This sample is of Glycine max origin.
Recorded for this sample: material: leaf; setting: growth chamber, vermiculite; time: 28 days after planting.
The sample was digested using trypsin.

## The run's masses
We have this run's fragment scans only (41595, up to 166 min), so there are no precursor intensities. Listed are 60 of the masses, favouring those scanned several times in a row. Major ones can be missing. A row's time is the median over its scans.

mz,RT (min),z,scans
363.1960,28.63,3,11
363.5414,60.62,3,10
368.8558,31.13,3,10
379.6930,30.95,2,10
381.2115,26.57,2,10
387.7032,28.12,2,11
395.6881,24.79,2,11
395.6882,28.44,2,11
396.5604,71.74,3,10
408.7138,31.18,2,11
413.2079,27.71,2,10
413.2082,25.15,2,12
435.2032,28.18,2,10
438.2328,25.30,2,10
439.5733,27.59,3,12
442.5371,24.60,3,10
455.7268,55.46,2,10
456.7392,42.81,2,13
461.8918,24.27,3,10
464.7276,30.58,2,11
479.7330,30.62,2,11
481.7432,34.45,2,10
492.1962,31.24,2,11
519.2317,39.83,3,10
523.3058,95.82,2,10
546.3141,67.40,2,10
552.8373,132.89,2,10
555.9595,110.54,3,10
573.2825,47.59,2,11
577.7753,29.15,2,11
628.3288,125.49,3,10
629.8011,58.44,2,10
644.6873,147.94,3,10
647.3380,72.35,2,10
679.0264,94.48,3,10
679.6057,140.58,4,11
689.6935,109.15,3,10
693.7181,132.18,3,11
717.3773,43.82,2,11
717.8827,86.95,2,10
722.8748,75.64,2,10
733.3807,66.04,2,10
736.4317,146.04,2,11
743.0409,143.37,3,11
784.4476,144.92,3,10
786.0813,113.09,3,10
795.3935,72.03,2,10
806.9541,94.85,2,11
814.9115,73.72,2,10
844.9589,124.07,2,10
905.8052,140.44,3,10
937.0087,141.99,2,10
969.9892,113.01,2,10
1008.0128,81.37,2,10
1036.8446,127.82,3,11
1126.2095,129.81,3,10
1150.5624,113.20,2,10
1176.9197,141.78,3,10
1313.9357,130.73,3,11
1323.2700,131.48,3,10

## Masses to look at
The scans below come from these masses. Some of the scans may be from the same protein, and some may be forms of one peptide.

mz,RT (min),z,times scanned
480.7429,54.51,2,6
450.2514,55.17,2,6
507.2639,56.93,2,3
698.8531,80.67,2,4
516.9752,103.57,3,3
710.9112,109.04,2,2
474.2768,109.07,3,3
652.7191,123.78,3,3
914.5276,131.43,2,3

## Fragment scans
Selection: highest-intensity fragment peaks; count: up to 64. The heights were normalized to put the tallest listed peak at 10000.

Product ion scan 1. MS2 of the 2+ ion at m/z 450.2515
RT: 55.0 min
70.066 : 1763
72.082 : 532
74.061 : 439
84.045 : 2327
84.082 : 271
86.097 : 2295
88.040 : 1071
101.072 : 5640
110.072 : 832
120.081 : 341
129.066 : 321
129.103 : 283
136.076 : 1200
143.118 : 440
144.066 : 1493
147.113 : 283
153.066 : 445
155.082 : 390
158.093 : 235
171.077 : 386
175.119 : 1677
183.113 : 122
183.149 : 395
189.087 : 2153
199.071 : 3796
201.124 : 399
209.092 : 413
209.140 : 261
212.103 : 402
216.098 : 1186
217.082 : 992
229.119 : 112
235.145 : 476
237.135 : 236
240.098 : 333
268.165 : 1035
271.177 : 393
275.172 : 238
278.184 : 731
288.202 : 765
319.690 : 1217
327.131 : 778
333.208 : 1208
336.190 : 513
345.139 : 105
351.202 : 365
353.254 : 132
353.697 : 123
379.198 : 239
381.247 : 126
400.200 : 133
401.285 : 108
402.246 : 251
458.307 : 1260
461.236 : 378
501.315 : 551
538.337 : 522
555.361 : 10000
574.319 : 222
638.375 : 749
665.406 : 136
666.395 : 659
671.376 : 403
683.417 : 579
Fragment annotation: 555.361 (y5); 101.072 (Q immonium); 199.071 (b2-H2O); 84.045 (Q-NH3 immonium); 86.097 (L/I immonium); 189.087 (a2); 70.066 (P immonium); 175.119 (y1); 458.307 (y4); 88.040 (a1); 268.165 (internal PGL); 217.082 (b2); 327.131 (b3-H2O); 288.202 (y2); 278.184 (y5++); 666.395 (y6-NH3); 683.417 (y6); 538.337 (y5-NH3); 74.061 (T immonium); 271.177 (y2-NH3); 155.082 (internal PG); 158.093 (y1-NH3); 381.247 (internal PGLL); 401.285 (y3); 345.139 (b3)
Match: DTQPGLLR
Estimated confidence: high, 99%

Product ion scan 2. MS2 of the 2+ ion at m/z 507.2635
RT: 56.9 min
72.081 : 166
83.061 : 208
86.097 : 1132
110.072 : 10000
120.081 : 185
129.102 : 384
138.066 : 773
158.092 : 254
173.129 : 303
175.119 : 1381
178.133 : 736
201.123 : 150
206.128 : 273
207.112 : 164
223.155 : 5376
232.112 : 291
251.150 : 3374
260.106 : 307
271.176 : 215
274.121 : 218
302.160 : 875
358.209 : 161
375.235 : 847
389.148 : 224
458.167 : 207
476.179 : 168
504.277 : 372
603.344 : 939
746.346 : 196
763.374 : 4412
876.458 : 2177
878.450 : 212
Fragment annotation: 110.072 (H immonium); 223.155 (a2); 763.374 (y6); 251.150 (b2); 876.458 (y7); 175.119 (y1); 86.097 (L/I immonium); 603.344 (y5); 375.235 (y3); 504.277 (y4); 260.106 (internal C[+57.0215]V); 173.129 (internal SI-CO); 232.112 (internal C[+57.0215]V-CO); 158.092 (y1-NH3); 389.148 (internal C[+57.0215]VE); 274.121 (internal LC[+57.0215]); 271.176 (y2-NH3); 746.346 (y6-NH3); 476.179 (internal C[+57.0215]VES); 72.081 (V immonium); 358.209 (y3-NH3); 201.123 (internal SI)
Match: HLC[+57.0215]VESIR
Estimated confidence: high, 99%

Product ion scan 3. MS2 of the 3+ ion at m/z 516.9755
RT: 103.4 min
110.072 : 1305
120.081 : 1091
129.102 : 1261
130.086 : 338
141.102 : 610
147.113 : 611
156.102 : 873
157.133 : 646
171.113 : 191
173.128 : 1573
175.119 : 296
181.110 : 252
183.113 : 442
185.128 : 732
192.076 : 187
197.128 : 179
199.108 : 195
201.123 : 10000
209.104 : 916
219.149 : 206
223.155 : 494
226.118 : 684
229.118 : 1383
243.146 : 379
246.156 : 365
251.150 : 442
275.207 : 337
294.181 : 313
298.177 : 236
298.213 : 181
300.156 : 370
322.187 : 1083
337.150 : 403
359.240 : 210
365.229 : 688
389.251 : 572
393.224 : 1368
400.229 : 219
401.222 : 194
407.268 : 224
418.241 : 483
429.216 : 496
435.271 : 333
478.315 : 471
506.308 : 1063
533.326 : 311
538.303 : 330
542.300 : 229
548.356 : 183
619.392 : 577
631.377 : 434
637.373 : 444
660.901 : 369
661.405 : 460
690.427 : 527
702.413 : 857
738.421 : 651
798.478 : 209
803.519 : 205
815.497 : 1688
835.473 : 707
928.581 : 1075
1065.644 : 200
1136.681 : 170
Fragment annotation: 201.123 (a2); 815.497 (y7); 229.118 (b2); 393.224 (internal ALAH); 110.072 (H immonium); 129.102 (y1-H2O); 322.187 (internal LAH); 928.581 (y8); 209.104 (internal AH); 702.413 (y6); 185.128 (internal IA); 157.133 (internal IA-CO); 147.113 (y1); 389.251 (y3); 223.155 (internal HI-CO); 661.405 (y12++ isotope); 251.150 (internal HI); 631.377 (y5); 243.146 (internal NK); 300.156 (b3); 660.901 (y12++); 130.086 (y1-NH3); 275.207 (y2); 435.271 (internal LAHI); 533.326 (y9++); 181.110 (internal AH-CO); 798.478 (y7-NH3); 1065.644 (y9); 298.213 (internal IAL); 1136.681 (y10)
Match: DIALAHILALENKK
Estimated confidence: high, 99%

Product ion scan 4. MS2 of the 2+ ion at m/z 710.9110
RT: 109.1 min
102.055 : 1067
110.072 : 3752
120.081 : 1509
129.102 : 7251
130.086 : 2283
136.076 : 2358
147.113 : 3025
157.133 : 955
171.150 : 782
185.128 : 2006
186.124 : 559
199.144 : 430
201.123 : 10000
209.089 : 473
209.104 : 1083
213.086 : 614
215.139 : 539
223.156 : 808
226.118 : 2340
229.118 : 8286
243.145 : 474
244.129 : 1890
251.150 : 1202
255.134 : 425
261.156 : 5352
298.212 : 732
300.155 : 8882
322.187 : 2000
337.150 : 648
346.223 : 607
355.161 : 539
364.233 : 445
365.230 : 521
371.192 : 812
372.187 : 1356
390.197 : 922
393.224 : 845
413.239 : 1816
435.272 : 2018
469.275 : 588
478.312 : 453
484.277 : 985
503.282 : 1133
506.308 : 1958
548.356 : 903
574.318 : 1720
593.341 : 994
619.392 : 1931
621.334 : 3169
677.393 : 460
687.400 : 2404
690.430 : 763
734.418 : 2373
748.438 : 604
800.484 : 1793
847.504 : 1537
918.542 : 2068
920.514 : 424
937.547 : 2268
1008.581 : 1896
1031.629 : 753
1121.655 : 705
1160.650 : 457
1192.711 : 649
Against scan 3, the neutral mass is about 128.10 Da lighter. Recurring here: scan 3's b2, b3 and y1. Shifted by that mass: scan 3's y3 to 261.156 (y2 here), y5 to 503.282 (y4 here), y6 to 574.318 (y5 here), y7 to 687.400 (y6 here), y8 to 800.484 (y7 here).
Fragment annotation: 201.123 (a2); 300.155 (b3); 229.118 (b2); 129.102 (y1-H2O); 261.156 (y2); 110.072 (H immonium); 621.334 (b6); 147.113 (y1); 687.400 (y6); 734.418 (b7); 130.086 (y1-NH3); 937.547 (y8); 918.542 (b9); 435.272 (internal LAHI); 185.128 (internal IA); 322.187 (internal LAH); 1008.581 (y9); 244.129 (y2-NH3); 413.239 (b4); 800.484 (y7); 574.318 (y5); 847.504 (b8); 372.187 (y3-H2O); 251.150 (internal HI); 503.282 (y4); 209.104 (internal AH); 102.055 (E immonium); 593.341 (a6); 484.277 (b5); 157.133 (internal IA-CO); 390.197 (y3); 393.224 (internal ALAH); 223.156 (internal HI-CO); 1031.629 (b10); 298.212 (internal IAL); 1192.711 (y11); 469.275 (y8++); 243.145 (y2-H2O); 364.233 (internal HIL); 920.514 (y8-NH3)
Match: DIALAHILALENK
Estimated confidence: high, 99%

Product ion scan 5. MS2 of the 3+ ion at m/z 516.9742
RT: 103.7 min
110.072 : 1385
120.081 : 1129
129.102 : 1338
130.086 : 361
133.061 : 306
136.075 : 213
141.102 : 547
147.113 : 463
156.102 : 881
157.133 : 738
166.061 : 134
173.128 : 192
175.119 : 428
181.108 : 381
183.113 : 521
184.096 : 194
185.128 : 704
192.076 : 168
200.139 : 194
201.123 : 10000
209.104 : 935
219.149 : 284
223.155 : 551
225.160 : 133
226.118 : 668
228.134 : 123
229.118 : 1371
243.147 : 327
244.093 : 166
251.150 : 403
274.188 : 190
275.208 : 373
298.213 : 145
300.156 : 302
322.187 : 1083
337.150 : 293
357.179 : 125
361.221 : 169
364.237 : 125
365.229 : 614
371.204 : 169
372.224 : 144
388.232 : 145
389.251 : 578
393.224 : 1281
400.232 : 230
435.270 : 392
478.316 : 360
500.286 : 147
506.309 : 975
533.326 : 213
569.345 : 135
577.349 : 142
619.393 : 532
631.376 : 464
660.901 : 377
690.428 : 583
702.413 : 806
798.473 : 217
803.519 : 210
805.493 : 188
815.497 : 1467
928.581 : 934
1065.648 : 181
Same precursor as scan 3 and at about the same time. Shared peaks include scan 3's y3, y5, y6, y7, y8, y9, y9++ and y12++.
Fragment annotation: 201.123 (a2); 815.497 (y7); 110.072 (H immonium); 229.118 (b2); 129.102 (y1-H2O); 393.224 (internal ALAH); 322.187 (internal LAH); 209.104 (internal AH); 928.581 (y8); 702.413 (y6); 157.133 (internal IA-CO); 185.128 (internal IA); 389.251 (y3); 223.155 (internal HI-CO); 631.376 (y5); 147.113 (y1); 251.150 (internal HI); 435.270 (internal LAHI); 181.108 (internal AH-CO); 660.901 (y12++); 275.208 (y2); 130.086 (y1-NH3); 300.156 (b3); 798.473 (y7-NH3); 533.326 (y9++); 1065.648 (y9); 244.093 (internal EN); 500.286 (y4-H2O); 298.213 (internal IAL); 372.224 (y3-NH3); 357.179 (internal LEN); 364.237 (internal HIL)
Match: DIALAHILALENKK
Estimated confidence: high, 99%

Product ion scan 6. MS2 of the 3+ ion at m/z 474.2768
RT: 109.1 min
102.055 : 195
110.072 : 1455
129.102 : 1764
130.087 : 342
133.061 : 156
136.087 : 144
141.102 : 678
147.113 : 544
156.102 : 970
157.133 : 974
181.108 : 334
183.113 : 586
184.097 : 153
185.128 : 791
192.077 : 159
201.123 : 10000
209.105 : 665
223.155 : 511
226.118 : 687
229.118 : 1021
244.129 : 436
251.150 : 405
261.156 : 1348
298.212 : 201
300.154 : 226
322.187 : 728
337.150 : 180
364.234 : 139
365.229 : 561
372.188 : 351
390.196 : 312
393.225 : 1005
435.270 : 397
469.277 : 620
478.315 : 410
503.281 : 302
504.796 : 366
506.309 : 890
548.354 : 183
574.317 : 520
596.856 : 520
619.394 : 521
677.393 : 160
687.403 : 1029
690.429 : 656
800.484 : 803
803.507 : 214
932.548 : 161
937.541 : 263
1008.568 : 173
Same neutral mass as scan 4, at another charge and at about the same time. Recurring here: scan 4's y2, y3, y4, y5, y6, y7, y8 and y8++.
Fragment annotation: 201.123 (a2); 129.102 (y1-H2O); 110.072 (H immonium); 261.156 (y2); 687.403 (y6); 229.118 (b2); 393.225 (internal ALAH); 157.133 (internal IA-CO); 800.484 (y7); 185.128 (internal IA); 322.187 (internal LAH); 469.277 (y8++); 147.113 (y1); 596.856 (y11++); 574.317 (y5); 223.155 (internal HI-CO); 244.129 (y2-NH3); 251.150 (internal HI); 435.270 (internal LAHI); 504.796 (y9++); 372.188 (y3-H2O); 130.087 (y1-NH3); 390.196 (y3); 503.281 (y4); 937.541 (y8); 300.154 (b3); 298.212 (internal IAL); 102.055 (E immonium); 364.234 (internal HIL)
Match: DIALAHILALENK
Estimated confidence: high, 99%

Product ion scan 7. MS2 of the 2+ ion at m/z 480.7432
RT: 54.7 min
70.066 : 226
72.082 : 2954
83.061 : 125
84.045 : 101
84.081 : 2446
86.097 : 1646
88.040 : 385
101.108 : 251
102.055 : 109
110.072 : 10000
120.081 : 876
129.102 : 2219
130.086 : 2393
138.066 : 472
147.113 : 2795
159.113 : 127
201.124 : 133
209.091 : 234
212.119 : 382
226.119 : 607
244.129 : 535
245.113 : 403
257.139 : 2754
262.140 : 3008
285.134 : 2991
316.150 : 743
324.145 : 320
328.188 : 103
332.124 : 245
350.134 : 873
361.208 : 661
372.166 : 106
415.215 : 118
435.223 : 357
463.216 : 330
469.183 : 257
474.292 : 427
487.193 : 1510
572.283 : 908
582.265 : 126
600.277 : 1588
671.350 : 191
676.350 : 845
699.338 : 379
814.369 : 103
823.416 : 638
Fragment annotation: 110.072 (H immonium); 262.140 (y2); 285.134 (b2); 72.082 (V immonium); 147.113 (y1); 257.139 (a2); 84.081 (K-NH3 immonium); 130.086 (y1-NH3); 129.102 (y1-H2O); 86.097 (L/I immonium); 600.277 (b5); 487.193 (b4); 572.283 (a5); 120.081 (F immonium); 350.134 (internal FSD); 676.350 (y6); 316.150 (internal SDL); 361.208 (y3); 823.416 (y7); 244.129 (y2-H2O); 474.292 (y4); 245.113 (y2-NH3); 88.040 (D immonium); 699.338 (b6); 463.216 (internal FSDL); 469.183 (b4-H2O); 101.108 (K immonium); 332.124 (internal FSD-H2O); 671.350 (a6); 582.265 (b5-H2O); 415.215 (internal SDLV); 372.166 (b3); 328.188 (internal DLV); 814.369 (b7)
Match: HFSDLVDK
Estimated confidence: high, 99%

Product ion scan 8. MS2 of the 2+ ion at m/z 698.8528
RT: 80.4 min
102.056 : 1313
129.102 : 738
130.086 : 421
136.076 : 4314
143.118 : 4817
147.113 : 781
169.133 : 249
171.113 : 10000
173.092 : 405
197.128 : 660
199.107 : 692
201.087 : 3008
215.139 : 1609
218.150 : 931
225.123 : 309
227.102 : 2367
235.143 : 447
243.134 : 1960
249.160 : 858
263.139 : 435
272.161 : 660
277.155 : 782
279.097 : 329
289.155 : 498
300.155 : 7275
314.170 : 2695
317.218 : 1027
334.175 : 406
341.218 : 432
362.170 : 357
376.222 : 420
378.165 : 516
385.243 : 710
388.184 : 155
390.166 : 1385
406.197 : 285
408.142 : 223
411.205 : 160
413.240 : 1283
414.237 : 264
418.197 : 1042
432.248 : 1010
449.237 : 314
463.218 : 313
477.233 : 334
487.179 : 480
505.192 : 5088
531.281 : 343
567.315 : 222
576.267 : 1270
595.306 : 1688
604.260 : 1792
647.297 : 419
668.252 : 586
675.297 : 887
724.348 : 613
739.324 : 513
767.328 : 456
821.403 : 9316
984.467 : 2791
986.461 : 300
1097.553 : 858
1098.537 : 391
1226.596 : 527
Fragment annotation: 171.113 (b2); 821.403 (y7); 300.155 (b3); 505.192 (internal PEYD); 143.118 (a2); 136.076 (Y immonium); 201.087 (internal AE); 984.467 (y8); 314.170 (internal AEL); 227.102 (internal PE); 243.134 (internal EL); 604.260 (internal PEYDV); 595.306 (y5); 215.139 (internal EL-CO); 390.166 (internal YPE); 102.056 (E immonium); 413.240 (b4); 317.218 (y3); 432.248 (y4); 218.150 (y2); 675.297 (internal PEYDVA); 249.160 (internal LY-CO); 1097.553 (y9); 277.155 (internal LY); 147.113 (y1); 129.102 (y1-H2O); 385.243 (a4); 199.107 (internal PE-CO); 272.161 (a3); 724.348 (y6); 1226.596 (y10); 378.165 (internal YDV); 130.086 (y1-NH3); 173.092 (internal AE-CO); 477.233 (internal AELY); 279.097 (internal YD); 225.123 (internal EL-H2O); 406.197 (internal ELY); 414.237 (y4-H2O); 408.142 (internal EYD); 411.205 (y7++); 388.184 (internal ELY-H2O)
Match: VAELYPEYDVAK
Estimated confidence: high, 99%

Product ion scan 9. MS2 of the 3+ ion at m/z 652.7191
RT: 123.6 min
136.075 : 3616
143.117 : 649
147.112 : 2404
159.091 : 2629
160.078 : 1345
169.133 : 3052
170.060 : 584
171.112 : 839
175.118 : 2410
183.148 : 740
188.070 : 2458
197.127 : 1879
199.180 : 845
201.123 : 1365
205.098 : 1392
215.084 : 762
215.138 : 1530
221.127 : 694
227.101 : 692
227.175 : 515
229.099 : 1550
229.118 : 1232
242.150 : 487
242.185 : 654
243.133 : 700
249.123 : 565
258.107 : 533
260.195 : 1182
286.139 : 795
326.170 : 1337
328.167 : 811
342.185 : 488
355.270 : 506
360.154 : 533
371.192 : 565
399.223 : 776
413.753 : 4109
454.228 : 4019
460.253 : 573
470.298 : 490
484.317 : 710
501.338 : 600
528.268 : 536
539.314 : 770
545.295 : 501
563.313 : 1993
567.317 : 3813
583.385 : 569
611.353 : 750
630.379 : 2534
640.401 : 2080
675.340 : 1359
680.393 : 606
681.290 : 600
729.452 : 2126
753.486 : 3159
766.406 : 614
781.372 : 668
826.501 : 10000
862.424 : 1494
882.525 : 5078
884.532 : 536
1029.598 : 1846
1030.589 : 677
Fragment annotation: 826.501 (y7); 882.525 (b8); 413.753 (y7++); 454.228 (internal PVEQ); 753.486 (b7); 169.133 (b3-H2O++); 630.379 (y5); 147.112 (y1); 729.452 (y6); 640.401 (b6); 197.127 (internal PV); 1029.598 (b9); 215.138 (internal LE-CO); 201.123 (internal ID-CO); 326.170 (internal PVE); 229.118 (internal ID); 260.195 (y2); 199.180 (internal LI-CO); 171.112 (internal LG); 286.139 (internal DLG); 399.223 (internal IDLG); 484.317 (y4-NH3); 243.133 (internal LE); 221.127 (internal FT-CO); 242.185 (b2); 143.117 (internal LG-CO); 680.393 (internal PVEQII); 501.338 (y4); 583.385 (b5); 249.123 (internal FT); 371.192 (internal EQI); 258.107 (internal EQ); 227.175 (internal LI); 355.270 (b3); 470.298 (b4); 242.150 (internal QI)
Match: KLIDLGLEFTPVEQIIK
Estimated confidence: high, 99%

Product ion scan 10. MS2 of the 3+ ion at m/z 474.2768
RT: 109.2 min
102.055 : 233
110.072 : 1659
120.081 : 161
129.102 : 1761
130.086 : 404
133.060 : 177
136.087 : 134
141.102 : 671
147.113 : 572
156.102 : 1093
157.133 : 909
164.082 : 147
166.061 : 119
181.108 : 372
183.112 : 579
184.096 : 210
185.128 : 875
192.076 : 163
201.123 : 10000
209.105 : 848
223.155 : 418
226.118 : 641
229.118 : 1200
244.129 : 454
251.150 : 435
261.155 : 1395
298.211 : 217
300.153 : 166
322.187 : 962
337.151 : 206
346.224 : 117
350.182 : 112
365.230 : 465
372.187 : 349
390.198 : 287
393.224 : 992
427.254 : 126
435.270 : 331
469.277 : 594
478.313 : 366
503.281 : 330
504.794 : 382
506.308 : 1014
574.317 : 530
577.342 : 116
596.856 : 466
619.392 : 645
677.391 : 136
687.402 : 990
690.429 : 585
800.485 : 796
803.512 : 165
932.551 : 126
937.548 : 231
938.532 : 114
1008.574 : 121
The same precursor as scan 6 and at about the same time. Recurring here: scan 6's y4, y5, y6, y7, y8, y8++, y9++ and y11++.
Fragment annotation: 201.123 (a2); 129.102 (y1-H2O); 110.072 (H immonium); 261.155 (y2); 229.118 (b2); 393.224 (internal ALAH); 687.402 (y6); 322.187 (internal LAH); 157.133 (internal IA-CO); 185.128 (internal IA); 209.105 (internal AH); 800.485 (y7); 469.277 (y8++); 147.113 (y1); 574.317 (y5); 596.856 (y11++); 244.129 (y2-NH3); 251.150 (internal HI); 223.155 (internal HI-CO); 130.086 (y1-NH3); 504.794 (y9++); 181.108 (internal AH-CO); 372.187 (y3-H2O); 435.270 (internal LAHI); 503.281 (y4); 390.198 (y3); 102.055 (E immonium); 937.548 (y8); 298.211 (internal IAL); 300.153 (b3); 427.254 (internal LALE); 1008.574 (y9)
Match: DIALAHILALENK
Estimated confidence: high, 99%

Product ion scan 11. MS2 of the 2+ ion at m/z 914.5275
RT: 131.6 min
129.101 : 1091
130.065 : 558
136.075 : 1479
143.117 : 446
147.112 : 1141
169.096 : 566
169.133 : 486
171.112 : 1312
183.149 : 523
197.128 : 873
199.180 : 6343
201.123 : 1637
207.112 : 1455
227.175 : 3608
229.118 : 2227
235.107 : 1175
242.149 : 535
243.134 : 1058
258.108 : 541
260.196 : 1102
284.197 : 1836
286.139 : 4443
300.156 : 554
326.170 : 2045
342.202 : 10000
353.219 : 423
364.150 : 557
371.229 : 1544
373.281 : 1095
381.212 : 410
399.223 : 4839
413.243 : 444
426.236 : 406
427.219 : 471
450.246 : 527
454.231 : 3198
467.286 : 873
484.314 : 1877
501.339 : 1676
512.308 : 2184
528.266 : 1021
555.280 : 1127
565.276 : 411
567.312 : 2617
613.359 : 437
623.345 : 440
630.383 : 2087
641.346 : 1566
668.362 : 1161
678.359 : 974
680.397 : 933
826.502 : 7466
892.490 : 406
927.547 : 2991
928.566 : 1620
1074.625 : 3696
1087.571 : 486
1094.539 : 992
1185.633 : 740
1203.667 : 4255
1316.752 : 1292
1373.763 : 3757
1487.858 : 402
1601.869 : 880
Against scan 9, this peptide measures about 128.10 Da lighter. Recurring here: scan 9's y1, y2, y4, y5 and y7. Shifted by that mass: that scan's b3 to 227.175 (b2 here), b4 to 342.202 (b3 here), b6 to 512.308 (b5 here).
Fragment annotation: 342.202 (b3); 826.502 (y7); 199.180 (a2); 399.223 (internal IDLG); 286.139 (internal DLG); 1203.667 (y10); 1373.763 (y12); 1074.625 (y9); 227.175 (b2); 454.231 (internal PVEQ); 927.547 (y8); 567.312 (internal PVEQI); 229.118 (internal ID); 512.308 (b5); 630.383 (y5); 326.170 (internal PVE); 484.314 (y4-NH3); 284.197 (internal LGL); 501.339 (y4); 201.123 (internal ID-CO); 171.112 (internal LG); 1316.752 (y11); 147.112 (y1); 260.196 (y2); 373.281 (y3); 129.101 (y1-H2O); 243.134 (internal LE); 680.397 (internal PVEQII); 1601.869 (y14); 197.128 (internal PV); 1185.633 (y10-H2O); 300.156 (internal GLE); 258.108 (internal EQ); 242.149 (internal QI); 169.133 (internal PV-CO); 427.219 (internal TPVE); 143.117 (internal LG-CO); 613.359 (y5-NH3)
Match: LIDLGLEFTPVEQIIK
Estimated confidence: high, 99%

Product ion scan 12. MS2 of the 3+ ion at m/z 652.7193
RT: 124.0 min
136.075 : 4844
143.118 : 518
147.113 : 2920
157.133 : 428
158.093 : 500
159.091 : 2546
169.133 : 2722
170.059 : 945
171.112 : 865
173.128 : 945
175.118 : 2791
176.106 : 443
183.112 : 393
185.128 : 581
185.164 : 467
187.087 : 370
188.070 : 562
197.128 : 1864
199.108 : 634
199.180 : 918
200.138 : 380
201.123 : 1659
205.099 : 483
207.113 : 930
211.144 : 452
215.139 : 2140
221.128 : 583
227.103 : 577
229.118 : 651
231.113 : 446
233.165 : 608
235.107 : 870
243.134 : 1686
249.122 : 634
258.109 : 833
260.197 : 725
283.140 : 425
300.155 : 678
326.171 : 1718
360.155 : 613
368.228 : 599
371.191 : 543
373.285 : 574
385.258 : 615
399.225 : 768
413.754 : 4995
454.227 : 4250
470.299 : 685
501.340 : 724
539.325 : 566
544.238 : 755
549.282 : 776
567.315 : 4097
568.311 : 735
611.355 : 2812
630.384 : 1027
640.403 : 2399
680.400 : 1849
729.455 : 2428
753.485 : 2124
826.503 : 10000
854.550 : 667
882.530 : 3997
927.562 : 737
Same precursor as scan 9 and at about the same time. The peaks in common include scan 9's b8, y1, y2, y4, y5, y6, y7 and y7++.
Fragment annotation: 826.503 (y7); 413.754 (y7++); 454.227 (internal PVEQ); 567.315 (internal PVEQI); 882.530 (b8); 147.113 (y1); 169.133 (b3-H2O++); 729.455 (y6); 640.403 (b6); 753.485 (b7); 680.400 (internal PVEQII); 326.171 (internal PVE); 630.384 (y5); 399.225 (internal IDLG); 927.562 (y8); 260.197 (y2); 501.340 (y4); 470.299 (b4); 300.155 (internal GLE); 373.285 (y3); 371.191 (internal EQI)
Match: KLIDLGLEFTPVEQIIK
Estimated confidence: high, 99%

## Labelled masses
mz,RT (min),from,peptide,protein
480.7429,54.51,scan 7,HFSDLVDK,NAD-dependent epimerase/dehydratase domain-containing protein (A0A0R4J4L1)
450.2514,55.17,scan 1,DTQPGLLR,NAD-dependent epimerase/dehydratase domain-containing protein (A0A0R4J4L1)
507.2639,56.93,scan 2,HLC[+57.0215]VESIR,NAD-dependent epimerase/dehydratase domain-containing protein (A0A0R4J4L1)
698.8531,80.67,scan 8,VAELYPEYDVAK,NAD-dependent epimerase/dehydratase domain-containing protein (A0A0R4J4L1)
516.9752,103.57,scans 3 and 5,DIALAHILALENKK,NAD-dependent epimerase/dehydratase domain-containing protein (A0A0R4J4L1)
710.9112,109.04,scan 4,DIALAHILALENK,NAD-dependent epimerase/dehydratase domain-containing protein (A0A0R4J4L1)
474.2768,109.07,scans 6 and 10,DIALAHILALENK,NAD-dependent epimerase/dehydratase domain-containing protein (A0A0R4J4L1)
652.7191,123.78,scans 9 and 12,KLIDLGLEFTPVEQIIK,NAD-dependent epimerase/dehydratase domain-containing protein (A0A0R4J4L1)
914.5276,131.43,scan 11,LIDLGLEFTPVEQIIK,NAD-dependent epimerase/dehydratase domain-containing protein (A0A0R4J4L1)

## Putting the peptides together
- Scans 1, 2, 3, 4, 5, 6, 7, 8, 9, 10, 11 and 12: 8 peptides of NAD-dependent epimerase/dehydratase domain-containing protein (LOC100806281, A0A0R4J4L1). These scans cover residues 228-241, 246-273, 277-284 and 293-309 of its 321 residues.